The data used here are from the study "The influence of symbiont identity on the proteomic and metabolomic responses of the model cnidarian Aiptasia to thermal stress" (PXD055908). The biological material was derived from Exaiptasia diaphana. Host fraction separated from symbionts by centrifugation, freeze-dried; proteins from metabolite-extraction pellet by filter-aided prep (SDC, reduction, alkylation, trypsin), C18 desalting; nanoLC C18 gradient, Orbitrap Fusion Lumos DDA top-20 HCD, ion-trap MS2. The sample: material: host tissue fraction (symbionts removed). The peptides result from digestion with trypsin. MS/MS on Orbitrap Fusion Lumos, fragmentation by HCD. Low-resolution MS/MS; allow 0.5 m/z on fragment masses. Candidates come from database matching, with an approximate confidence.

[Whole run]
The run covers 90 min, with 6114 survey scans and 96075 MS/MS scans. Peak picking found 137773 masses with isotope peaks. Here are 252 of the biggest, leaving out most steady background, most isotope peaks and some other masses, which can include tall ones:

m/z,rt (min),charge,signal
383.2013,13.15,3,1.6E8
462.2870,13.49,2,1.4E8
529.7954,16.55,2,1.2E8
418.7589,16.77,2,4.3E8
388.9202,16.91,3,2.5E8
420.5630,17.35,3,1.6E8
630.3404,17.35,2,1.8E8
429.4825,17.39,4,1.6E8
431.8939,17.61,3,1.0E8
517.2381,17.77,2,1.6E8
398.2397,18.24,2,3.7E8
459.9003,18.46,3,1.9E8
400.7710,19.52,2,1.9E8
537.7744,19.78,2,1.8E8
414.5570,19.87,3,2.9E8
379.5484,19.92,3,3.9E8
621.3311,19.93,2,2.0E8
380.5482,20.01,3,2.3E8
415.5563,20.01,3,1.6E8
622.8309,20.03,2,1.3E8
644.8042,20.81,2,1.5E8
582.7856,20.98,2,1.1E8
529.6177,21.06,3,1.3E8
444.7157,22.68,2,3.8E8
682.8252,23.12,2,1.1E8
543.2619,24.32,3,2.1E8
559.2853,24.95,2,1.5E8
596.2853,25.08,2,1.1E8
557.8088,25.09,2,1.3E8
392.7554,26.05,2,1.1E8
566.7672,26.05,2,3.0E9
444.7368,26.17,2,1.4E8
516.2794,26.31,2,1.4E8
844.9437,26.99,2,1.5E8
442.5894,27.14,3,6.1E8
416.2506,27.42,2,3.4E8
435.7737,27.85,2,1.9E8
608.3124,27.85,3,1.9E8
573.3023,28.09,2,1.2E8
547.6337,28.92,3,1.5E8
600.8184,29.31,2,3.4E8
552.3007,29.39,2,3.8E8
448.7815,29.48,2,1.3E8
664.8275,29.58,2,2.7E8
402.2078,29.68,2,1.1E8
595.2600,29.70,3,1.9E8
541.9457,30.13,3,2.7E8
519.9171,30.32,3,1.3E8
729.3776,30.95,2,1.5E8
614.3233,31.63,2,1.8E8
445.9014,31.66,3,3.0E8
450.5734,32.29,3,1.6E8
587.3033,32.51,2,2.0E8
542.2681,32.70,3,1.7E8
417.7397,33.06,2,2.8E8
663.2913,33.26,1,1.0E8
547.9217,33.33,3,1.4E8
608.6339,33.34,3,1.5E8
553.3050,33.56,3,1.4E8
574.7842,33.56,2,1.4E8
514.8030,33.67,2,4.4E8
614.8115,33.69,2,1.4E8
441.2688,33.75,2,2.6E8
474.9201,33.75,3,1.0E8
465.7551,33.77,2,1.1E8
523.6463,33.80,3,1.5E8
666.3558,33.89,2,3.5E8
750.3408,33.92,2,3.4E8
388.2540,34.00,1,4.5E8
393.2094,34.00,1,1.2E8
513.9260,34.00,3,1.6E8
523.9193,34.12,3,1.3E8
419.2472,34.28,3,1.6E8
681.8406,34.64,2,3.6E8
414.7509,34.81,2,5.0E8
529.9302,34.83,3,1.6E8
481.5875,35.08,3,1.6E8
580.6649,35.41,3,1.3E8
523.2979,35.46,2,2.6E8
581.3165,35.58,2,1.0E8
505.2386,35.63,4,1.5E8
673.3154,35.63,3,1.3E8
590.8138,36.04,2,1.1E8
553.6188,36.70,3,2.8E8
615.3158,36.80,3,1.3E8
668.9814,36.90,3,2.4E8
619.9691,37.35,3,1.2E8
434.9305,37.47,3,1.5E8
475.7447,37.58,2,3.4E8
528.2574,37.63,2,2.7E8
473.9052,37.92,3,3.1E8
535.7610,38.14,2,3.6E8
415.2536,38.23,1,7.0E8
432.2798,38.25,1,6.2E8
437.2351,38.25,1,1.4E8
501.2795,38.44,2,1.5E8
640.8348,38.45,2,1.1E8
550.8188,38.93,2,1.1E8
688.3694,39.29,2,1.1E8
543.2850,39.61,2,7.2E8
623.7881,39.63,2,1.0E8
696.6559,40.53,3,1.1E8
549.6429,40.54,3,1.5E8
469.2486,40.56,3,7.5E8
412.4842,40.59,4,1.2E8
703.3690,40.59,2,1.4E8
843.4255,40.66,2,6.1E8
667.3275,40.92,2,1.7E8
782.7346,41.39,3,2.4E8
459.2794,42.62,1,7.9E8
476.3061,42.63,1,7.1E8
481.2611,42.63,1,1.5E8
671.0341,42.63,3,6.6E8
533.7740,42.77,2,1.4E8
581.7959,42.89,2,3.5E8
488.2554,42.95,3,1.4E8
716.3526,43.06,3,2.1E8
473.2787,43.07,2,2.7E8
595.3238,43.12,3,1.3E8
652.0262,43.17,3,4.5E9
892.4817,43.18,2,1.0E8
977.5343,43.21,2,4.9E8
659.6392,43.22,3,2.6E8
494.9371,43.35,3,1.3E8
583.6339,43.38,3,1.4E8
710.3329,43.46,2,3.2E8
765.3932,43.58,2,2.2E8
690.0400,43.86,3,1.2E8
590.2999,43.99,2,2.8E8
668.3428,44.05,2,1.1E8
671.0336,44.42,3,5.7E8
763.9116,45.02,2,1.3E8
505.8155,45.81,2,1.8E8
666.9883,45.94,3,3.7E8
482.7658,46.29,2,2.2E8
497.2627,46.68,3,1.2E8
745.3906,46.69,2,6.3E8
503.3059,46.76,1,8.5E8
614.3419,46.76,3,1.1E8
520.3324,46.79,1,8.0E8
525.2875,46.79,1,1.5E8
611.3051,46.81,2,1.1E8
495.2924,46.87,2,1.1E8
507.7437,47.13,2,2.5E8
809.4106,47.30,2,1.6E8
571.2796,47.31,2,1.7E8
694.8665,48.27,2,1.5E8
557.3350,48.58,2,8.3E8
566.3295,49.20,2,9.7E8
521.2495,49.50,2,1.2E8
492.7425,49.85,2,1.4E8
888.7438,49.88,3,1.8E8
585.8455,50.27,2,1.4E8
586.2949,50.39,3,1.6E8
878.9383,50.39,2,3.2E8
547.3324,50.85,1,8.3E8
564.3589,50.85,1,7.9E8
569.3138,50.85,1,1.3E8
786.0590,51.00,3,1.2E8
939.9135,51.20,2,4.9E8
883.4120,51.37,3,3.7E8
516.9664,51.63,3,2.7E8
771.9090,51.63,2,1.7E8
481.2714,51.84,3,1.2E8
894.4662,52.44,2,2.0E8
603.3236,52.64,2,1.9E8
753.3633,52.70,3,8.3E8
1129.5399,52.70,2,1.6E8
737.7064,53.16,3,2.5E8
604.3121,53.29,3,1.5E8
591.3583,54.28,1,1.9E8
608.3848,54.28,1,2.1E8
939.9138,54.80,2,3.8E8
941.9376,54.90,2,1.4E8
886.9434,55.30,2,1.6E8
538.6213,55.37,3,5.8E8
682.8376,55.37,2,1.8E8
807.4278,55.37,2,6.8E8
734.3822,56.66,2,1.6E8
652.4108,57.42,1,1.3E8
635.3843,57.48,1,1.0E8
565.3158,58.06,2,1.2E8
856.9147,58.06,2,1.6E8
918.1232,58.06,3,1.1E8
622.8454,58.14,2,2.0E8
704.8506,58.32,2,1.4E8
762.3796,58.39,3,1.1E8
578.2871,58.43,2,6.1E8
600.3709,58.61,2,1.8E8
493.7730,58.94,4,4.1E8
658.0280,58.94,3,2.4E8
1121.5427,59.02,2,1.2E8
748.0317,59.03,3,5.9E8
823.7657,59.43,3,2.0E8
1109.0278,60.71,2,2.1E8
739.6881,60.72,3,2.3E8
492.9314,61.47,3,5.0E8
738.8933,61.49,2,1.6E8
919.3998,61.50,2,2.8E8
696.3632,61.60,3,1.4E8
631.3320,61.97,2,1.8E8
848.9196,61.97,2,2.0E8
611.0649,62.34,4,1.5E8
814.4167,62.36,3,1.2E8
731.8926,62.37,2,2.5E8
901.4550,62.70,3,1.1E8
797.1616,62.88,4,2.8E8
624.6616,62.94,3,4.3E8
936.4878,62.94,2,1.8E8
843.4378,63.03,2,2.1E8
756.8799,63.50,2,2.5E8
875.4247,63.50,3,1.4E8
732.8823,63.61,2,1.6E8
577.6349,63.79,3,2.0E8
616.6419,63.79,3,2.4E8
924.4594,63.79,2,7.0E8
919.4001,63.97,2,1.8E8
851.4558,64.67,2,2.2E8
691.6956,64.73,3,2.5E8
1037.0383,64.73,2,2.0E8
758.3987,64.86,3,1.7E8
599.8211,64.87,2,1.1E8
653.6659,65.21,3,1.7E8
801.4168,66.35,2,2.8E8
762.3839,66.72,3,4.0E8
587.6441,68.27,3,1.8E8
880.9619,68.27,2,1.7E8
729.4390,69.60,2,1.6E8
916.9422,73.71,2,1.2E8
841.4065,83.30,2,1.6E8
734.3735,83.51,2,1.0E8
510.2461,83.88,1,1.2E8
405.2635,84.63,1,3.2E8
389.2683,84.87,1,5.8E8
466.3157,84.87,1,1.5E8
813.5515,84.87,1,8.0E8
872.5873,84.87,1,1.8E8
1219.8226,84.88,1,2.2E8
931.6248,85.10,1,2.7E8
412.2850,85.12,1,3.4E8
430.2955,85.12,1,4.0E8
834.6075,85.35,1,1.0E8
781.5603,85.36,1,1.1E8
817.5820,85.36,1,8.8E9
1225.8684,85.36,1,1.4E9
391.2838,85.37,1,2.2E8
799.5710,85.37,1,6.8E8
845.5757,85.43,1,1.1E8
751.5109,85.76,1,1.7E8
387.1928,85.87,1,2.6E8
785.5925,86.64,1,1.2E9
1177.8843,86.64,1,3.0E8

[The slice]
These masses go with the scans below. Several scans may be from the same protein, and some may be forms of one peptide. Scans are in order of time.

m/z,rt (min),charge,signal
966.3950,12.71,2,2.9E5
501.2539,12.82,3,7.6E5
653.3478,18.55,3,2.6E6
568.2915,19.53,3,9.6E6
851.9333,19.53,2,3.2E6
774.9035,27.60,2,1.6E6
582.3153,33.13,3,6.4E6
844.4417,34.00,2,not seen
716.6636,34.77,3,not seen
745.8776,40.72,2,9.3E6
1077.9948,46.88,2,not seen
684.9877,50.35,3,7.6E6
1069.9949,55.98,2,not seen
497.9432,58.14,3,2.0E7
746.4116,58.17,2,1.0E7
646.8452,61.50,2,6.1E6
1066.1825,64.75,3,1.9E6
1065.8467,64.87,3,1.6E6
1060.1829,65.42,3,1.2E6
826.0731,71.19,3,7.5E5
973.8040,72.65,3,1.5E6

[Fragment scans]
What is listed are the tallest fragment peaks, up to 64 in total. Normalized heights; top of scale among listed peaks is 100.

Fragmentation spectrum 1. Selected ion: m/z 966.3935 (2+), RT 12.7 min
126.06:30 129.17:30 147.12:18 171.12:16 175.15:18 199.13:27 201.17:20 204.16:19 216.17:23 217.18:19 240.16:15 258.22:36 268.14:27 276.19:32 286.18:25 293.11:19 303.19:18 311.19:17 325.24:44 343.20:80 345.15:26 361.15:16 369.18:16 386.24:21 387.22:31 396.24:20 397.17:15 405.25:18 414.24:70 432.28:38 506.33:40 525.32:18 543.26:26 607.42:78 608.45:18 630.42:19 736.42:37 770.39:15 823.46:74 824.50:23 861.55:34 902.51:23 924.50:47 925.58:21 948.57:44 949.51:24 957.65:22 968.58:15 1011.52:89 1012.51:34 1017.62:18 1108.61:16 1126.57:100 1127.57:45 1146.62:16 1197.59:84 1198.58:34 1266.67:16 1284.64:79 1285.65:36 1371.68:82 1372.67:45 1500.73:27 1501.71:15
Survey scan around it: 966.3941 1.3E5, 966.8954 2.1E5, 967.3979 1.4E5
Interpretation: ESSGAESSADSTSETTEEK - almost certain, 99%
Protein: Stress-70 protein, mitochondrial (A0A913WPM3)
Assigned peaks: y1 +K = 147.12; y3 +EE = 405.25; y4 +T = 506.33; y5 +T = 607.42; y6 +E = 736.42; y7 +S = 823.46; y8 +T = 924.50; y9 +S = 1011.52; y10 +D = 1126.57; y11 +A = 1197.59; y12 +S = 1284.64; y13 +S = 1371.68; y14 +E = 1500.73; b2 +ES = 217.18; b4 +SG = 361.15; b5 +A = 432.28; y1-H2O = 129.17; y2-H2O = 258.22; y10-H2O = 1108.61; y12-H2O = 1266.67; b2-H2O = 199.13; b3-H2O = 286.18; b4-H2O = 343.20; b5-H2O = 414.24; b6-H2O = 543.26; b7-H2O = 630.42; y2 or a3 = 276.19; prec-H2O^2 = 957.65; y5+i = 608.45; y7+i = 824.50; y8+i = 925.58; y9+i = 1012.51; y10+i = 1127.57; y11+i = 1198.58; y12+i = 1285.65; y13+i = 1372.67; y14+i = 1501.71

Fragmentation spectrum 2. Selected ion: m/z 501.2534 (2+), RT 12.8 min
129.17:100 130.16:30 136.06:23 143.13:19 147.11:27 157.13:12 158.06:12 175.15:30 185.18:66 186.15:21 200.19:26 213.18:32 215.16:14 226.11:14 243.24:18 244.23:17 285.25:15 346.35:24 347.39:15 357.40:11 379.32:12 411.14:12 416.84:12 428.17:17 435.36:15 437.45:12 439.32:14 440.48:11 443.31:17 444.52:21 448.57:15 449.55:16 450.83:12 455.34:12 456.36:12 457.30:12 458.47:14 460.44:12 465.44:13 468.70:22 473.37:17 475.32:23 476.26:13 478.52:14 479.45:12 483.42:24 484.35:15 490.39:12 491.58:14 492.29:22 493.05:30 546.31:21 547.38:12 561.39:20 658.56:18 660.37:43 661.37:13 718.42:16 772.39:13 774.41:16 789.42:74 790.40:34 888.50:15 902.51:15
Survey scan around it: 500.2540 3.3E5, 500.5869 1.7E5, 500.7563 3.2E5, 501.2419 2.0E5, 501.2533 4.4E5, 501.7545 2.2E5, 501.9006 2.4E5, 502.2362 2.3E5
Interpretation: VLENAEGNR - almost certain, 99%
Protein: Stress-70 protein, mitochondrial (A0A913WPM3)
Assigned peaks: y1 +R = 175.15; y3 +GN = 346.35; y4 +E = 475.32; y5 +A = 546.31; y6 +N = 660.37; y7 +E = 789.42; y8 +L = 902.51; b2 +VL = 213.18; y1-H2O = 157.13; y4-H2O = 457.30; y7-NH3 = 772.39; b4-NH3 = 439.32; a2 = 185.18; prec-H2O^2 = 492.29; y6+i = 661.37; y7+i = 790.40

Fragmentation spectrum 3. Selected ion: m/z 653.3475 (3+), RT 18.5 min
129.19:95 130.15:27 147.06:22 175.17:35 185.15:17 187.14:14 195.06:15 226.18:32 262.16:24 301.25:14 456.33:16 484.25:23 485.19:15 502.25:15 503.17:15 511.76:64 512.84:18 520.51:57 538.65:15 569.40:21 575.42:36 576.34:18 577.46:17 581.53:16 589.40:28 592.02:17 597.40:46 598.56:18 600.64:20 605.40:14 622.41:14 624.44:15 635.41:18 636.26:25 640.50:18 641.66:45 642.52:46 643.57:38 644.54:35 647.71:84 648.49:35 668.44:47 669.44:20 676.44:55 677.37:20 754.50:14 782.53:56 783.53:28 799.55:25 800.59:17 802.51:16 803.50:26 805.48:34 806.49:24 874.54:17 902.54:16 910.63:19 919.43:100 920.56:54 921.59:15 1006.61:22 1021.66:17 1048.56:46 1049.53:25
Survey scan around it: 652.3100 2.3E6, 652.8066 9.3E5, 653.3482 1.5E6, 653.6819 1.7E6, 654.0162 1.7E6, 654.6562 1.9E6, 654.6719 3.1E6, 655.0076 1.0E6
Interpretation: VREVLANKENETGETIR - almost certain, 99%
Protein: Stress-70 protein, mitochondrial (A0A913WPM3)
Assigned peaks: y1 +R = 175.17; y5 = 575.42; y6 +T = 676.44; y7 +E = 805.48; y8 +N = 919.43; y9 +E = 1048.56; b4 = 484.25; b5 +L = 597.40; b6 +A = 668.44; b7 +N = 782.53; b8 +K = 910.63; b9^2 +E = 520.51; b11^2 +NE = 641.66; b9-H2O = 1021.66; a6 = 640.50; a7 = 754.50; prec-H2O^3 = 647.71; y5+i = 576.34; b5+i = 598.56; b6+i = 669.44; y6+i = 677.37; b7+i = 783.53; y8+i = 920.56; y9+i = 1049.53

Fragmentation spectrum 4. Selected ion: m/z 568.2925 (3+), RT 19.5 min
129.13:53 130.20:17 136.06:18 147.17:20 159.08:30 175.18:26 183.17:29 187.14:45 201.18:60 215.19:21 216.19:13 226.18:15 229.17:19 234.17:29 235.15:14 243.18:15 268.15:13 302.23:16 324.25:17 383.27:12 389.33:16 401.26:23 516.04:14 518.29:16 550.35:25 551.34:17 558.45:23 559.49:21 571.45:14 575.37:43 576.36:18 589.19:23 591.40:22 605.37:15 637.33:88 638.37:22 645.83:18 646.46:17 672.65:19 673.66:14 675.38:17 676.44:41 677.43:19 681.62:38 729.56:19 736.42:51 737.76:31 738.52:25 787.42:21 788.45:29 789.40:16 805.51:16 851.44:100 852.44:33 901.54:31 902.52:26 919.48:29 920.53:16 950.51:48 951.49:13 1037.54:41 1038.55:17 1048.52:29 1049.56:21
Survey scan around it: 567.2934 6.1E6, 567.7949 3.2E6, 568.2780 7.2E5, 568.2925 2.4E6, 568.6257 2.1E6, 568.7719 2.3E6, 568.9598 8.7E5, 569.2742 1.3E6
Against scan 3, the neutral mass is about 255.16 Da lighter. The peaks in common include scan 3's y1, y5, y6, y7, y8 and y9. Shifted by that mass: scan 3's b4 to 229.17 (b2 here).
Interpretation: EVLANKENETGETIR - almost certain, 99%
Protein: Stress-70 protein, mitochondrial (A0A913WPM3)
Assigned peaks: y1 +R = 175.18; y3 +TI = 389.33; y4 +E = 518.29; y5 +G = 575.37; y6 +T = 676.44; y7 +E = 805.51; y8 +N = 919.48; y9 +E = 1048.52; y10^2 +K = 589.19; y11^2 +N = 645.83; y12^2 +A = 681.62; y13^2 +L = 737.76; b2 +EV = 229.17; y7-NH3 = 788.45; b3-H2O = 324.25; a2 = 201.18; y14^2 or y7-H2O = 787.42; y5+i = 576.36; y6+i = 677.43; y7-NH3+i = 789.40; y8+i = 920.53; y9+i = 1049.56

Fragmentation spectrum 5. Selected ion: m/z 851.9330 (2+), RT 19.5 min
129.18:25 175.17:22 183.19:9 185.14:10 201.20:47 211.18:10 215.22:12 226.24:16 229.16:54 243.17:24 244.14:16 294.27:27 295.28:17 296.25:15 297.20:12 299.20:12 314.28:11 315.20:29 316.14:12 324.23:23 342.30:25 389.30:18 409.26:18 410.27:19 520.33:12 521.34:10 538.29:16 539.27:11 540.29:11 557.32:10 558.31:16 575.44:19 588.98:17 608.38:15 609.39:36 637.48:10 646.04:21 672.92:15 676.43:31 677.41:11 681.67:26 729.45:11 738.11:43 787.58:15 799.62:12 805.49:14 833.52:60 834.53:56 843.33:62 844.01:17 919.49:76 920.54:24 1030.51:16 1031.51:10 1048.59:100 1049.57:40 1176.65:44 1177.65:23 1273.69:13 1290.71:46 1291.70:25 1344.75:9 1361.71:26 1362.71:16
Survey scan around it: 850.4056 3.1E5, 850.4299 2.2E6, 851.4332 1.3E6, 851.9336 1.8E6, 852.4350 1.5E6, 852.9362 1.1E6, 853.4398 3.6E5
Same neutral mass as scan 4, in a different charge state and at about the same time. The peaks in common include scan 4's y6, y7, y8, y9, y10^2, y11^2, y12^2 and y13^2.
Interpretation: EVLANKENETGETIR - almost certain, 99%
Protein: Stress-70 protein, mitochondrial (A0A913WPM3)
Assigned peaks: y1 +R = 175.17; y3 +TI = 389.30; y5 +GE = 575.44; y6 +T = 676.43; y7 +E = 805.49; y8 +N = 919.49; y9 +E = 1048.59; y10 +K = 1176.65; y10^2 = 588.98; y11 +N = 1290.71; y11^2 = 646.04; y12 +A = 1361.71; y12^2 = 681.67; y13^2 +L = 738.11; y14^2 +V = 787.58; b2 +EV = 229.16; b3 +L = 342.30; y5-H2O = 557.32; y5-NH3 = 558.31; y9-H2O = 1030.51; y11-NH3 = 1273.69; b2-H2O = 211.18; b3-H2O = 324.23; b6-H2O = 637.48; a2 = 201.20; a3 = 314.28; prec-H2O^2 = 843.33; y6+i = 677.41; y8+i = 920.54; y9+i = 1049.57; y10+i = 1177.65; y11+i = 1291.70; y12+i = 1362.71

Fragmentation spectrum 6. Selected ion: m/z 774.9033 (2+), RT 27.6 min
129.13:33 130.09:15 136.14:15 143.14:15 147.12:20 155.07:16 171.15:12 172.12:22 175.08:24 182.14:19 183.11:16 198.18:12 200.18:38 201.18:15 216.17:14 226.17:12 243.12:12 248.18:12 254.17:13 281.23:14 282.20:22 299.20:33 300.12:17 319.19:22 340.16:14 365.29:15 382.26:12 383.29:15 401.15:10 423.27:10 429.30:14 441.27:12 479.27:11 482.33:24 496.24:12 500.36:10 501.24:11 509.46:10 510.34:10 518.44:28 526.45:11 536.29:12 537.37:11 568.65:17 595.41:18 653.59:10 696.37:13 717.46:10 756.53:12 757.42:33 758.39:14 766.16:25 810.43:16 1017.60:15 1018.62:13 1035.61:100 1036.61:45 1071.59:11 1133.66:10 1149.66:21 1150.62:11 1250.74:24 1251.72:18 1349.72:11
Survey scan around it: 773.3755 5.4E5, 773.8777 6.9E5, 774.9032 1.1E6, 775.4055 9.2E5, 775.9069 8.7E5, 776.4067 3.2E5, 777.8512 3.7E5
Interpretation: QAVTNPQNTLYATK - almost certain, 99%
Protein: Stress-70 protein, mitochondrial (A0A913WPM3)
Assigned peaks: y1 +K = 147.12; y2 +T = 248.18; y3 +A = 319.19; y4 +Y = 482.33; y5 +L = 595.41; y6 +T = 696.37; y7 +N = 810.43; y9 +PQ = 1035.61; y9^2 = 518.44; y10 +N = 1149.66; y11 +T = 1250.74; y12 +V = 1349.72; b2 +QA = 200.18; b3 +V = 299.20; y1-H2O = 129.13; y9-H2O = 1017.60; b2-H2O = 182.14; b3-H2O = 281.23; b3-NH3 = 282.20; b4-H2O = 382.26; b4-NH3 = 383.29; b5-H2O = 496.24; a2 = 172.12; prec-H2O^2 = 766.16; Imm-Y = 136.14; y9+i = 1036.61; y10+i = 1150.62; y11+i = 1251.72

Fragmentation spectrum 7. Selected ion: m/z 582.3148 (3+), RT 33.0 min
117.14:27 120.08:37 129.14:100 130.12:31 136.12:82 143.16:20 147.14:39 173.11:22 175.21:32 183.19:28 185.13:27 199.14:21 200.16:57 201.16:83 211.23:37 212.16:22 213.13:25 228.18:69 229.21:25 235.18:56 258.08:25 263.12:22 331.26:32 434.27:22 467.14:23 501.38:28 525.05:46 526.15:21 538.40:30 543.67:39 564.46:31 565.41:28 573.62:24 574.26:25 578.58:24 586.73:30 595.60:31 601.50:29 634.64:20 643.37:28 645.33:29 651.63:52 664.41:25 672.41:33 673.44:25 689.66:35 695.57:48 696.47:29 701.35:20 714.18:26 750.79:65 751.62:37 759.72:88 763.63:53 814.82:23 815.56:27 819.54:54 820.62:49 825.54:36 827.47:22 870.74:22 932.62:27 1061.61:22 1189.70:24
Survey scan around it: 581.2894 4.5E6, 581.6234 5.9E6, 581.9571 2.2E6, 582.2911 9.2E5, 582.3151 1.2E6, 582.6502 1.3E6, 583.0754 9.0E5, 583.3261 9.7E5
Interpretation: VQQTVQEIFGRQPSK - almost certain, 99%
Protein: Stress-70 protein, mitochondrial (A0A913WPM3)
Assigned peaks: y1 +K = 147.14; y3 +PS = 331.26; y6 +GRQ = 672.41; y7 +F = 819.54; y8 +I = 932.62; y8^2 = 467.14; y9 +E = 1061.61; y10 +Q = 1189.70; y10^2 = 595.60; y11^2 +V = 645.33; y12^2 +T = 695.57; y13^2 +Q = 759.72; b2 +VQ = 228.18; y1-H2O = 129.14; a2 = 200.16; Imm-F = 120.08

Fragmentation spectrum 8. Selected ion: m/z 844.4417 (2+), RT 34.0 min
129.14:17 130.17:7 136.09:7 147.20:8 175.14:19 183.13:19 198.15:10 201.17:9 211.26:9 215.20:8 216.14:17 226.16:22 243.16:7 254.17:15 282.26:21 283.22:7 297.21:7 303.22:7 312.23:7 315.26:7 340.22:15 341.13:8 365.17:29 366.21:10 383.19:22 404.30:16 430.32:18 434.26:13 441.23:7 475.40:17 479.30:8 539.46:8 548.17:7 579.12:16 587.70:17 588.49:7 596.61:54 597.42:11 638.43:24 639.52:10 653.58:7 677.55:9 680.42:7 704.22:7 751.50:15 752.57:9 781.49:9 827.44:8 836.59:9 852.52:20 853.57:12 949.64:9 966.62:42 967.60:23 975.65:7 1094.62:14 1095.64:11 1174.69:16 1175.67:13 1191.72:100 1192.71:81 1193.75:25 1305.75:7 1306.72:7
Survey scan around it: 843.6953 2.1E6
Interpretation: [Gln->pyro-Glu]-QAVTNPQNTLYATKR - almost certain, 99%
Protein: Stress-70 protein, mitochondrial (A0A913WPM3)
Assigned peaks: y1 +R = 175.14; y2 +K = 303.22; y3 +T = 404.30; y4 +A = 475.40; y5 +Y = 638.43; y6 +L = 751.50; y7 +T = 852.52; y8 +N = 966.62; y9 +Q = 1094.62; y10 +P = 1191.72; y10^2 = 596.61; y11 +N = 1305.75; y11^2 = 653.58; b2 +[Gln->pyro-Glu]-QA = 183.13; b3 +V = 282.26; b4 +T = 383.19; y8-NH3 = 949.64; y10-NH3 = 1174.69; b4-H2O = 365.17; b5-H2O = 479.30; a3 = 254.17; Imm-Y = 136.09; y5+i = 639.52; y6+i = 752.57; y7+i = 853.57; y8+i = 967.60; y9+i = 1095.64; y10-NH3+i = 1175.67; y10+i = 1192.71

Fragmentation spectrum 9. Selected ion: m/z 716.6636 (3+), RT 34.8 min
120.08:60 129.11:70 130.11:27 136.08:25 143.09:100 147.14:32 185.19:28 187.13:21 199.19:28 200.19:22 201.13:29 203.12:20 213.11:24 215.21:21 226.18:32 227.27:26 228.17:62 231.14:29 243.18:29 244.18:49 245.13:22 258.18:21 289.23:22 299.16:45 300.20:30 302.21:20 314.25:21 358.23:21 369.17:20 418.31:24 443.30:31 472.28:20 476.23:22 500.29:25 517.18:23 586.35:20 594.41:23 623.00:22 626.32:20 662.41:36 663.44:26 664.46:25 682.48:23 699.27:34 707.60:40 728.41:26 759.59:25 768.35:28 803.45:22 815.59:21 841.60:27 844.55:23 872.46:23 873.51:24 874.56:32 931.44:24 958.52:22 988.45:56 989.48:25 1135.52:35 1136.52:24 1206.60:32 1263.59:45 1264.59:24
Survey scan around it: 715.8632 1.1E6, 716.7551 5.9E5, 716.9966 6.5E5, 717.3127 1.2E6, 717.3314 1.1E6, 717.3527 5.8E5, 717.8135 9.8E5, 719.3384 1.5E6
Interpretation: ETTEAVNQAESM[Oxidation]IHDTEVK - almost certain, 99%
Protein: Stress-70 protein, mitochondrial (A0A913WPM3)
Assigned peaks: y1 +K = 147.14; y4 +TEV = 476.23; y6 +HD = 728.41; y7 +I = 841.60; y8 +M[Oxidation] = 988.45; y13^2 = 759.59; y15^2 +AV = 844.55; b2 +ET = 231.14; b8 = 873.51; y1-H2O = 129.11; y2-H2O = 228.17; y3-NH3 = 358.23; b2-H2O = 213.11; b3-H2O = 314.25; a2 = 203.12; y8+i = 989.48

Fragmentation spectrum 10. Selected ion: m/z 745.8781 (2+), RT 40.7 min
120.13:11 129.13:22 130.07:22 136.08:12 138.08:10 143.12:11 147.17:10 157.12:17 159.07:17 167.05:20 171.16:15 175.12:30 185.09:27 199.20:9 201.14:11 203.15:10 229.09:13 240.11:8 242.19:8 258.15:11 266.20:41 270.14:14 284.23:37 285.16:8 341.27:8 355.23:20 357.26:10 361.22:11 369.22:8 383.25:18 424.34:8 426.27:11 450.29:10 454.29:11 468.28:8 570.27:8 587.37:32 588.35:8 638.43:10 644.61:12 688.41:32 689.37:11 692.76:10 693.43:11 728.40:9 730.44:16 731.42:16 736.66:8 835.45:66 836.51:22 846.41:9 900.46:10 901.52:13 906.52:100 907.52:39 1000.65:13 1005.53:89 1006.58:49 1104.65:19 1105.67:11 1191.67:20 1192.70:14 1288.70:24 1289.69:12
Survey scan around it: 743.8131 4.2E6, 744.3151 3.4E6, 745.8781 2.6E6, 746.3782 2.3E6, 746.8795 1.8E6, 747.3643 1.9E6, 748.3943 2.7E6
Interpretation: TTPSVVAFTPEGER - almost certain, 99%
Protein: Stress-70 protein, mitochondrial (A0A913WPM3)
Assigned peaks: y3 +GER = 361.22; y5 +PE = 587.37; y6 +T = 688.41; y7 +F = 835.45; y8 +A = 906.52; y9 +V = 1005.53; y10 +V = 1104.65; y11 +S = 1191.67; y12 +P = 1288.70; b2 +TT = 203.15; y1-H2O = 157.12; y5-NH3 = 570.27; b2-H2O = 185.09; b4-H2O = 369.22; b5-H2O = 468.28; b7-H2O = 638.43; y1 or a2 = 175.12; Imm-F = 120.13; y5+i = 588.35; y6+i = 689.37; y7+i = 836.51; y8+i = 907.52; y9+i = 1006.58; y10+i = 1105.67; y11+i = 1192.70; y12+i = 1289.69

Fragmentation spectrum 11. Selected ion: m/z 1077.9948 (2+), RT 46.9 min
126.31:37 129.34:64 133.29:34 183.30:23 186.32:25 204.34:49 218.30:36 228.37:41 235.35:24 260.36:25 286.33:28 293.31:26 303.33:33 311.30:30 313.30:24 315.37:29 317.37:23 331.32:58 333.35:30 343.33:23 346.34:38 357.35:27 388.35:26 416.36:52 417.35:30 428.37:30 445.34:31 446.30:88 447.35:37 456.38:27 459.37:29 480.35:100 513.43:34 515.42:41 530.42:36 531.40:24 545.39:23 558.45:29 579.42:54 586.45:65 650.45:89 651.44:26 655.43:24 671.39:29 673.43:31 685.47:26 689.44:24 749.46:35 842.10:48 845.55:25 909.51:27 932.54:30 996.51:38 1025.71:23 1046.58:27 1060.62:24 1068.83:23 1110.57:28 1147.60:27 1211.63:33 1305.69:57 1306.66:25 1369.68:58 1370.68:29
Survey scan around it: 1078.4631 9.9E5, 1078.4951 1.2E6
Interpretation: GAVC[Carbamidomethyl]GIDLGTTNSC[Carbamidomethyl]VAVM[Oxidation]EGK - almost certain, 99%
Protein: Stress-70 protein, mitochondrial (A0A913WPM3)
Assigned peaks: y2 +GK = 204.34; y3 +E = 333.35; y4 +M[Oxidation] = 480.35; y5 +V = 579.42; y6 +A = 650.45; y7 +V = 749.46; y8 +C[Carbamidomethyl] = 909.51; y9 +S = 996.51; y10 +N = 1110.57; y11 +T = 1211.63; y13 +GT = 1369.68; y13^2 = 685.47; b2 +GA = 129.34; b3 +V = 228.37; b4 +C[Carbamidomethyl] = 388.35; b5 +G = 445.34; b6 +I = 558.45; b7 +D = 673.43; y2-H2O = 186.32; y3-H2O = 315.37; b7-H2O = 655.43; a6 = 530.42; y6+i = 651.44; y13+i = 1370.68

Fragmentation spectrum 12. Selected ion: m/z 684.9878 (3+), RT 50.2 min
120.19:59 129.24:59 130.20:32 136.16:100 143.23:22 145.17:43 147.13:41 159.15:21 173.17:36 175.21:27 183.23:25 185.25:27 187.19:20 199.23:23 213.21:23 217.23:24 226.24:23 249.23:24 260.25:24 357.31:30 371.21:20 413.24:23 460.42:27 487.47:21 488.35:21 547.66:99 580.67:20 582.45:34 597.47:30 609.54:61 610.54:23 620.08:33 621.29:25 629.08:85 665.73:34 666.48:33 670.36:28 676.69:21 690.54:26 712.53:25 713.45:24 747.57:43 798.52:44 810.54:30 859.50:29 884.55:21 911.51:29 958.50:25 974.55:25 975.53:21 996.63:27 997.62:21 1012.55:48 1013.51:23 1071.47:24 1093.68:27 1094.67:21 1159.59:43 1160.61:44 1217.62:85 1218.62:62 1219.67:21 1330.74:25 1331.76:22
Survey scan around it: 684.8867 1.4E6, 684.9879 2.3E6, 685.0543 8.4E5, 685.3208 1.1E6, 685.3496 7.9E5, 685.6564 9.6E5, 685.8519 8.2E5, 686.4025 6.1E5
Interpretation: ATNGDTYLGGEDFDHSLLK - almost certain, 99%
Protein: Stress-70 protein, mitochondrial (A0A913WPM3)
Assigned peaks: y1 +K = 147.13; y2 +L = 260.25; y3^2 +L = 187.19; y4 +S = 460.42; y5 +H = 597.47; y6 +D = 712.53; y7 +F = 859.50; y8 +D = 974.55; y10 +GE = 1160.61; y10^2 = 580.67; y11 +G = 1217.62; y11^2 = 609.54; y12 +L = 1330.74; y12^2 = 665.73; y13^2 +Y = 747.57; b2 +AT = 173.17; y1-H2O = 129.24; a2 = 145.17; Imm-F = 120.19; Imm-Y = 136.16; y11+i = 1218.62; y12+i = 1331.76

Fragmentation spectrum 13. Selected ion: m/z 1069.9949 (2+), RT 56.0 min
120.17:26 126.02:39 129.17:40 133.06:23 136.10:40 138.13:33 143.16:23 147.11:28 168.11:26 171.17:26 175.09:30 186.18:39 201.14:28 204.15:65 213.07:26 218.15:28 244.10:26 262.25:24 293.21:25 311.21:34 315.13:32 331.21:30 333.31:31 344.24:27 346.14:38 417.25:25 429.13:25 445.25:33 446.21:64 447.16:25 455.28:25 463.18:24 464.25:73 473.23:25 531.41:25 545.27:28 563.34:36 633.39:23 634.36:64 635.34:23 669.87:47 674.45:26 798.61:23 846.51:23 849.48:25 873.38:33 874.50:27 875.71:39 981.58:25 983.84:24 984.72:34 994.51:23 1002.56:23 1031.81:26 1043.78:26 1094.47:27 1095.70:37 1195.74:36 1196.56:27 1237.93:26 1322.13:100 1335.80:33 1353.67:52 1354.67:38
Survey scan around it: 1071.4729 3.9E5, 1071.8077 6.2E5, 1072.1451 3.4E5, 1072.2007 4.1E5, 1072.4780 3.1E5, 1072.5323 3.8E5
Against scan 11, this peptide measures about 16.00 Da lighter. Recurring here: that scan's b5, y2 and y3. Moved by the same mass: scan 11's y4 to 464.25, y5 to 563.34, y6 to 634.36, y10 to 1094.47, y11 to 1195.74.
Interpretation: GAVC[Carbamidomethyl]GIDLGTTNSC[Carbamidomethyl]VAVMEGK - almost certain, 99%
Protein: Stress-70 protein, mitochondrial (A0A913WPM3)
Assigned peaks: y1 +K = 147.11; y2 +G = 204.15; y3 +E = 333.31; y4 +M = 464.25; y5 +V = 563.34; y6 +A = 634.36; y10 = 1094.47; y11 +T = 1195.74; y13 +GT = 1353.67; b5 = 445.25; y2-H2O = 186.18; y5-H2O = 545.27; a5 = 417.25; b2 or y1-H2O = 129.17; y6+i = 635.34; y11+i = 1196.56; y13+i = 1354.67

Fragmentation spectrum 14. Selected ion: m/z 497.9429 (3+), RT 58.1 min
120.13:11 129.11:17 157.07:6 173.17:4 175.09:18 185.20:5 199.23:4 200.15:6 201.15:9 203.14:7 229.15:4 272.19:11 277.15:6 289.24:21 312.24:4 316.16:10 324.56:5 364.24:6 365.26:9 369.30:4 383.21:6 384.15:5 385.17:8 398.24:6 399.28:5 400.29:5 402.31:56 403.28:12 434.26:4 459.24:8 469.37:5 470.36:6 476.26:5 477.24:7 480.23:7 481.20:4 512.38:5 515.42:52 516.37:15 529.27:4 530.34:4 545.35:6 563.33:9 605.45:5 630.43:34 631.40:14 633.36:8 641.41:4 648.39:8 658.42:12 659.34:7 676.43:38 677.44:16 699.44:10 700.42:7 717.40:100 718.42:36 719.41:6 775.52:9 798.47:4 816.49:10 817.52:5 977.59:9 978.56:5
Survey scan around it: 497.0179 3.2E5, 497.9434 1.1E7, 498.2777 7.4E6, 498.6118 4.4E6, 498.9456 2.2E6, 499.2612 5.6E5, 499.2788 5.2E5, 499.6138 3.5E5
Interpretation: AKFESLVSDLINR - almost certain, 99%
Protein: Stress-70 protein, mitochondrial (A0A913WPM3)
Assigned peaks: y1 +R = 175.09; y2 +N = 289.24; y3 +I = 402.31; y4 +L = 515.42; y5 +D = 630.43; y6 +S = 717.40; y7 +V = 816.49; b2 +AK = 200.15; b4 +FE = 476.26; b5 +S = 563.33; b6 +L = 676.43; b7 +V = 775.52; b9 +SD = 977.59; y2-NH3 = 272.19; y6-H2O = 699.44; y7-H2O = 798.47; b4-NH3 = 459.24; b5-H2O = 545.35; b6-H2O = 658.42; Imm-F = 120.13; y3+i = 403.28; y4+i = 516.37; y5+i = 631.40; b6-H2O+i = 659.34; b6+i = 677.44; y6+i = 718.42; y7+i = 817.52; b9+i = 978.56

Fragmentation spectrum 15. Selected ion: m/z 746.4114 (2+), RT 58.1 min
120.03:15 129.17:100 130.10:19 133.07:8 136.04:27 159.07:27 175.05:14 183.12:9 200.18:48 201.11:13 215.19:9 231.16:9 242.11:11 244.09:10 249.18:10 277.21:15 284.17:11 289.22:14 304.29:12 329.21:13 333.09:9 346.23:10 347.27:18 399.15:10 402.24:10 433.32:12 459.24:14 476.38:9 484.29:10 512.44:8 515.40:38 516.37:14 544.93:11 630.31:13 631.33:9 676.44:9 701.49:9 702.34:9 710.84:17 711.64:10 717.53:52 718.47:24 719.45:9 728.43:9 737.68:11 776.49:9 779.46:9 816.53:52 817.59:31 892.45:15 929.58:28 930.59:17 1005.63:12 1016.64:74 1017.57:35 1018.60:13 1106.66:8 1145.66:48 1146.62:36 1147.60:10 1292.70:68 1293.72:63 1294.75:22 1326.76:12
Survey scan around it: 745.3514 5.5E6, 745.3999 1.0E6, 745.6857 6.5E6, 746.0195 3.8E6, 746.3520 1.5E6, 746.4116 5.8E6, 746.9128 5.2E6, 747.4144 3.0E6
Same neutral mass as scan 14, in a different charge state and at about the same time. The peaks in common include that scan's b6, y1, y2, y3, y4, y5, y6 and y7.
Interpretation: AKFESLVSDLINR - almost certain, 99%
Protein: Stress-70 protein, mitochondrial (A0A913WPM3)
Assigned peaks: y1 +R = 175.05; y2 +N = 289.22; y3 +I = 402.24; y4 +L = 515.40; y5 +D = 630.31; y6 +S = 717.53; y7 +V = 816.53; y8 +L = 929.58; y9 +S = 1016.64; y10 +E = 1145.66; y11 +F = 1292.70; b2 +AK = 200.18; b3 +F = 347.27; b4 +E = 476.38; b6 +SL = 676.44; b2-NH3 = 183.12; b3-H2O = 329.21; b4-NH3 = 459.24; prec-H2O^2 = 737.68; Imm-F = 120.03; y4+i = 516.37; y6+i = 718.47; y7+i = 817.59; y8+i = 930.59; y9+i = 1017.57; y10+i = 1146.62; y11+i = 1293.72

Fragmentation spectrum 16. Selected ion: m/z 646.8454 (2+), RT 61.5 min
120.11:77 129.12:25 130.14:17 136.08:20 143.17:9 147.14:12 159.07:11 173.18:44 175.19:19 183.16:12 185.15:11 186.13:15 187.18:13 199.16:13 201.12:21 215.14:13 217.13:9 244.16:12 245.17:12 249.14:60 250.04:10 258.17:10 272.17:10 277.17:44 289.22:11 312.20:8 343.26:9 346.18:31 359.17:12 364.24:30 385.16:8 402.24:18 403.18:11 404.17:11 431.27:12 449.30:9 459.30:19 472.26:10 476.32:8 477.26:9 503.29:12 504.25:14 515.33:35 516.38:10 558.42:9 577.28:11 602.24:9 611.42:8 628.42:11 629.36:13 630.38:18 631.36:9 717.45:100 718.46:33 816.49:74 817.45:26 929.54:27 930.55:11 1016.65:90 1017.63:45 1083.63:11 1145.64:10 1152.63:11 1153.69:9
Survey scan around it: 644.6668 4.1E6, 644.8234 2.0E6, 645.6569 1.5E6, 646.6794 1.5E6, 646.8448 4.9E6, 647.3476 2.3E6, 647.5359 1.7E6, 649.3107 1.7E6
Compared with scan 14, the neutral mass is about 199.13 Da lighter. The peaks in common include scan 14's y1, y2, y3, y4, y5, y6 and y7. Moved by the same mass: scan 14's b4 to 277.17 (b2 here), b5 to 364.24 (b3 here), b6 to 477.26 (b4 here).
Interpretation: FESLVSDLINR - almost certain, 99%
Protein: Stress-70 protein, mitochondrial (A0A913WPM3)
Assigned peaks: y1 +R = 175.19; y2 +N = 289.22; y3 +I = 402.24; y4 +L = 515.33; y5 +D = 630.38; y6 +S = 717.45; y7 +V = 816.49; y8 +L = 929.54; y9 +S = 1016.65; y10 +E = 1145.64; b2 +FE = 277.17; b3 +S = 364.24; b4 +L = 477.26; y2-NH3 = 272.17; b3-H2O = 346.18; b4-H2O = 459.30; b5-H2O = 558.42; a2 = 249.14; a4 = 449.30; y4+i = 516.38; y5+i = 631.36; y6+i = 718.46; y7+i = 817.45; y8+i = 930.55; y9+i = 1017.63

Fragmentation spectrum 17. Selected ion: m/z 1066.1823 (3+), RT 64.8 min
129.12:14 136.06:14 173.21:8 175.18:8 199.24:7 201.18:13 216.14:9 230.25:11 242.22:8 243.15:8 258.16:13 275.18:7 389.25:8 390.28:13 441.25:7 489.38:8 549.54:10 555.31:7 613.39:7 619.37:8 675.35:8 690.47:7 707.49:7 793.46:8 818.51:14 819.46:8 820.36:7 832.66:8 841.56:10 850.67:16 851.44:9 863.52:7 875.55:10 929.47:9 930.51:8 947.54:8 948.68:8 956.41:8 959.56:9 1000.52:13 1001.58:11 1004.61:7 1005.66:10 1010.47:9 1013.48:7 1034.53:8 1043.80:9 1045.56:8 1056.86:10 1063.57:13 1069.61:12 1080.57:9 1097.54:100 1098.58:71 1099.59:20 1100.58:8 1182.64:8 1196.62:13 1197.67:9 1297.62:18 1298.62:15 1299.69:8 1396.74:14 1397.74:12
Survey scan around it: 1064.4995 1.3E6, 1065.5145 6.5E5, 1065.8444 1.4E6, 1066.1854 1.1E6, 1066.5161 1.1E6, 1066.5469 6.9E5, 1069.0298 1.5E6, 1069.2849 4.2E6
Interpretation: M[Oxidation]KETAESYLGSTVTNAVVTVPAYFNDSQR picked at isotope +2 - almost certain, 98%
Protein: Stress-70 protein, mitochondrial (A0A913WPM3)
Assigned peaks: y1 +R = 175.18; y3 +SQ = 390.28; y5 +ND = 619.37; y7 +YF = 929.47; y8 +A = 1000.52; y9 +P = 1097.54; y9^2 = 549.54; y10 +V = 1196.62; y11 +T = 1297.62; y12 +V = 1396.74; y20^2 = 1063.57; b7 = 793.46; b8 +Y = 956.41; b9 +L = 1069.61; b13^2 = 707.49; b16^2 +TNA = 850.67; y9-NH3 = 1080.57; b2-H2O = 258.16; Imm-Y = 136.06; y8+i = 1001.58; y9+i = 1098.58; y10+i = 1197.67; y11+i = 1298.62; y12+i = 1397.74

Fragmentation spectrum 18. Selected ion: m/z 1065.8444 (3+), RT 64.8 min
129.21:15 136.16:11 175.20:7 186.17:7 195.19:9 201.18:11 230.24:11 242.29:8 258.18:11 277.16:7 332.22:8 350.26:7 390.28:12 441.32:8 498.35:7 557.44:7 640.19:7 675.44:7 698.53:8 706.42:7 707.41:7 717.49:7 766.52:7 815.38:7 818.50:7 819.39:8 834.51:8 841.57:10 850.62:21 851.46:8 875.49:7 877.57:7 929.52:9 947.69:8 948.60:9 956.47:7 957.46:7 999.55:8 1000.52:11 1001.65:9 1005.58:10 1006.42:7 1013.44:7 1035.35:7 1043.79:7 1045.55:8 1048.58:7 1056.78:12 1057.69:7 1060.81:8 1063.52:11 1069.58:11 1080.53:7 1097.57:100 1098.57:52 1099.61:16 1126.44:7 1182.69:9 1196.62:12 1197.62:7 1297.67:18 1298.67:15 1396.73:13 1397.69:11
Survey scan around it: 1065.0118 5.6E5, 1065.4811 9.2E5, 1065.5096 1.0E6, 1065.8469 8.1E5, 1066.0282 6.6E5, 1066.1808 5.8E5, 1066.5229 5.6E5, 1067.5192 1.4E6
Interpretation: M[Oxidation]KETAESYLGSTVTN[Deamidated]AVVTVPAYFNDSQR - more likely than not, 75%; or M[Oxidation]KETAESYLGSTVTNAVVTVPAYFNDSQR picked at isotope +1 - less likely, 15%
The extra dalton could be deamidation or an isotope peak.
Protein: Stress-70 protein, mitochondrial (A0A913WPM3)
Assigned peaks (best match): y1 +R = 175.20; y3 +SQ = 390.28; y6 +FND = 766.52; y7 +Y = 929.52; y8 +A = 1000.52; y9 +P = 1097.57; y10 +V = 1196.62; y11 +T = 1297.67; y12 +V = 1396.73; y15^2 +N[Deamidated]AV = 841.57; b6 = 706.42; b8 +SY = 956.47; b9 +L = 1069.58; b10 +G = 1126.44; b13^2 +STV = 707.41; b15^2 +TN[Deamidated] = 815.38; y9-NH3 = 1080.53; b2-H2O = 258.18; Imm-Y = 136.16; y10+i = 1197.62; y11+i = 1298.67; y12+i = 1397.69

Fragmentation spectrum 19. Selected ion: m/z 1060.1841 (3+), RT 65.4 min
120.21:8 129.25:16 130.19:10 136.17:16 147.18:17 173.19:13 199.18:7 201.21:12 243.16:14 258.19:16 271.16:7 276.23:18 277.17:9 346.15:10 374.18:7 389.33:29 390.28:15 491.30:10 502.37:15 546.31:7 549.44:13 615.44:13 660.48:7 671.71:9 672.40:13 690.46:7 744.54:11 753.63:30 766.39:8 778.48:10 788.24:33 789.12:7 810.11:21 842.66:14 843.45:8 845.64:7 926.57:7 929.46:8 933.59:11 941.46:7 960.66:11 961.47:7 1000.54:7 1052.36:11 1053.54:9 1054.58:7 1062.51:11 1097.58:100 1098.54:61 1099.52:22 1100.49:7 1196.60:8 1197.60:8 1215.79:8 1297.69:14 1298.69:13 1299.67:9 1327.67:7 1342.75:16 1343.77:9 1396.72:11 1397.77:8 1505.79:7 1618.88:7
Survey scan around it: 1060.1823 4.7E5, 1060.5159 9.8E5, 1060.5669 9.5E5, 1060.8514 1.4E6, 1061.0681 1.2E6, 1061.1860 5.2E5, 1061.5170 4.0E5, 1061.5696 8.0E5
Interpretation: MKETAESYLGSTVTNAVVTVPAYFNDSQR - almost certain, 99%
Protein: Stress-70 protein, mitochondrial (A0A913WPM3)
Assigned peaks: y3 +SQR = 390.28; y6 +FND = 766.39; y7 +Y = 929.46; y8 +A = 1000.54; y9 +P = 1097.58; y9^2 = 549.44; y10 +V = 1196.60; y11 +T = 1297.69; y12 +V = 1396.72; b6 = 690.46; b16^2 = 842.66; b2-NH3 = 243.16; b6-H2O = 672.40; b3 or b7^2 = 389.33; Imm-F = 120.21; Imm-Y = 136.17; y9+i = 1098.54

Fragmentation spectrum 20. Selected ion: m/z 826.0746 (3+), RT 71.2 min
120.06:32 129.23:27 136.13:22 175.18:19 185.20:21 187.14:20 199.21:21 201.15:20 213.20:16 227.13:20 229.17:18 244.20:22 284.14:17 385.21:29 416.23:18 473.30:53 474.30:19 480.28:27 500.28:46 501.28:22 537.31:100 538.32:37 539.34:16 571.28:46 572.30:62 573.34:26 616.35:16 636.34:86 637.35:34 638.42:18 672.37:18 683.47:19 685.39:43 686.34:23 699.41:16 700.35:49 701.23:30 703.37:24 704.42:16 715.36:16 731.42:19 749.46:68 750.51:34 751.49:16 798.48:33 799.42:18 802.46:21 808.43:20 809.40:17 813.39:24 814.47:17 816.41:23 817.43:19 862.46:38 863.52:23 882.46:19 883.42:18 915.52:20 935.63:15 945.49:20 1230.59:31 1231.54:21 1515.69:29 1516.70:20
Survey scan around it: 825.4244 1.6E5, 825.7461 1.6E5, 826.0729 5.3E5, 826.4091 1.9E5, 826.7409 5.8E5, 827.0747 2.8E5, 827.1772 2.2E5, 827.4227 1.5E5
Interpretation: C[Pyro-carbamidomethyl]LQDAEISKSDIGDVLLVGGM[Oxidation]TR - more likely than not, 70%; or another sequence or form - less likely, 30%
Protein: Stress-70 protein, mitochondrial (A0A913WPM3), if the peptide is right
Assigned peaks: y1 +R = 175.18; y4 +GM[Oxidation]T = 480.28; y5 +G = 537.31; y6 +V = 636.34; y7 +L = 749.46; y8 +L = 862.46; b2^2 +C[Pyro-carbamidomethyl]L = 129.23; b3 +Q = 385.21; b4 +D = 500.28; b5 +A = 571.28; b6 +E = 700.35; b7 +I = 813.39; b11 = 1230.59; b14 +IGD = 1515.69; y7-H2O = 731.42; b8-H2O = 882.46; a2 = 229.17; b12^2 or y13-H2O^2 = 672.37; y5+i = 538.32; y6+i = 637.35; y7+i = 750.51; y8+i = 863.52; b11+i = 1231.54; b14+i = 1516.70

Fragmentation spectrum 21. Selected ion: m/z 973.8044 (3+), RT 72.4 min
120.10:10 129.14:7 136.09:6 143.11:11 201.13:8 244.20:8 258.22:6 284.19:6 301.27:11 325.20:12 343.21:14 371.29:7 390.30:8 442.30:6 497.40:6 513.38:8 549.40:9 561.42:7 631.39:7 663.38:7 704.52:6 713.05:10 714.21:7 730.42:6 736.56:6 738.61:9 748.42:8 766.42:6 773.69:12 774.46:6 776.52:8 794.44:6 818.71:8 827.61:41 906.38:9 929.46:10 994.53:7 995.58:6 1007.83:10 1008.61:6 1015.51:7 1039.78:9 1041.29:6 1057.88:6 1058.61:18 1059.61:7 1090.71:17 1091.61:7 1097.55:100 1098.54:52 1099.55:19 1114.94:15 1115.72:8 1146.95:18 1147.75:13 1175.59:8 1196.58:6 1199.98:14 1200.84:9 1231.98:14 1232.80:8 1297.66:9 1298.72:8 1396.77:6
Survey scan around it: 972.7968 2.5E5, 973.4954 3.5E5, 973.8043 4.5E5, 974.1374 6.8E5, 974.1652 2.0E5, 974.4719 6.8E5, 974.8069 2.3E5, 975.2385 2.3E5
Against scan 19, this peptide measures about 259.14 Da lighter. Shared peaks include that scan's y3, y6, y7, y9, y9^2, y10, y11 and y12. Shifted by that mass, divided by the ion's charge: that scan's b16^2 to 713.05 (b14^2 here).
Interpretation: ETAESYLGSTVTNAVVTVPAYFNDSQR - highly likely, 90%
Protein: Stress-70 protein, mitochondrial (A0A913WPM3)
Assigned peaks: y3 +SQR = 390.30; y6 +FND = 766.42; y7 +Y = 929.46; y9 +PA = 1097.55; y9^2 = 549.40; y10 +V = 1196.58; y11 +T = 1297.66; y12 +V = 1396.77; b7 = 794.44; b14^2 = 713.05; b3-H2O = 284.19; b6-H2O = 663.38; b7-H2O = 776.52; Imm-F = 120.10; Imm-Y = 136.09; y9+i = 1098.54; y11+i = 1298.72

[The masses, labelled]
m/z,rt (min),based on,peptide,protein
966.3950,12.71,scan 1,ESSGAESSADSTSETTEEK,"Stress-70 protein, mitochondrial (A0A913WPM3)"
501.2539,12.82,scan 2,VLENAEGNR,"Stress-70 protein, mitochondrial (A0A913WPM3)"
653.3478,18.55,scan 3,VREVLANKENETGETIR,"Stress-70 protein, mitochondrial (A0A913WPM3)"
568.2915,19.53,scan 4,EVLANKENETGETIR,"Stress-70 protein, mitochondrial (A0A913WPM3)"
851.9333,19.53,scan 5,EVLANKENETGETIR,"Stress-70 protein, mitochondrial (A0A913WPM3)"
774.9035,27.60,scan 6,QAVTNPQNTLYATK,"Stress-70 protein, mitochondrial (A0A913WPM3)"
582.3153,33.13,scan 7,VQQTVQEIFGRQPSK,"Stress-70 protein, mitochondrial (A0A913WPM3)"
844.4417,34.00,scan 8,[Gln->pyro-Glu]-QAVTNPQNTLYATKR,"Stress-70 protein, mitochondrial (A0A913WPM3)"
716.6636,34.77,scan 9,ETTEAVNQAESM[Oxidation]IHDTEVK,"Stress-70 protein, mitochondrial (A0A913WPM3)"
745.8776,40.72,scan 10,TTPSVVAFTPEGER,"Stress-70 protein, mitochondrial (A0A913WPM3)"
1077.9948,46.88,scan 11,GAVC[Carbamidomethyl]GIDLGTTNSC[Carbamidomethyl]VAVM[Oxidation]EGK,"Stress-70 protein, mitochondrial (A0A913WPM3)"
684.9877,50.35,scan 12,ATNGDTYLGGEDFDHSLLK,"Stress-70 protein, mitochondrial (A0A913WPM3)"
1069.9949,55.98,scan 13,GAVC[Carbamidomethyl]GIDLGTTNSC[Carbamidomethyl]VAVMEGK,"Stress-70 protein, mitochondrial (A0A913WPM3)"
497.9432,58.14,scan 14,AKFESLVSDLINR,"Stress-70 protein, mitochondrial (A0A913WPM3)"
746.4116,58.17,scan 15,AKFESLVSDLINR,"Stress-70 protein, mitochondrial (A0A913WPM3)"
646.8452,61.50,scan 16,FESLVSDLINR,"Stress-70 protein, mitochondrial (A0A913WPM3)"
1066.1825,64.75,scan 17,M[Oxidation]KETAESYLGSTVTNAVVTVPAYFNDSQR picked at isotope +2,"Stress-70 protein, mitochondrial (A0A913WPM3)"
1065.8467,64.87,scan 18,M[Oxidation]KETAESYLGSTVTN[Deamidated]AVVTVPAYFNDSQR (uncertain),"Stress-70 protein, mitochondrial (A0A913WPM3)"
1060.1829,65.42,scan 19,MKETAESYLGSTVTNAVVTVPAYFNDSQR,"Stress-70 protein, mitochondrial (A0A913WPM3)"
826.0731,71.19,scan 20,C[Pyro-carbamidomethyl]LQDAEISKSDIGDVLLVGGM[Oxidation]TR (uncertain),"Stress-70 protein, mitochondrial (A0A913WPM3), if the peptide is right"
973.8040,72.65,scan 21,ETAESYLGSTVTNAVVTVPAYFNDSQR,"Stress-70 protein, mitochondrial (A0A913WPM3)"

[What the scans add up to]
- Scans 1, 2, 3, 4, 5, 6, 7, 8, 9, 10, 11, 12, 13, 14, 15, 16, 17, 18, 19 and 21: 15 peptides of Stress-70 protein, mitochondrial (A0A913WPM3). These scans cover residues 59-79, 83-105, 114-128, 180-208, 272-290, 355-367, 401-415, 583-601, 624-640 and 666-684 of its 689 residues. Scan 20 may belong here too.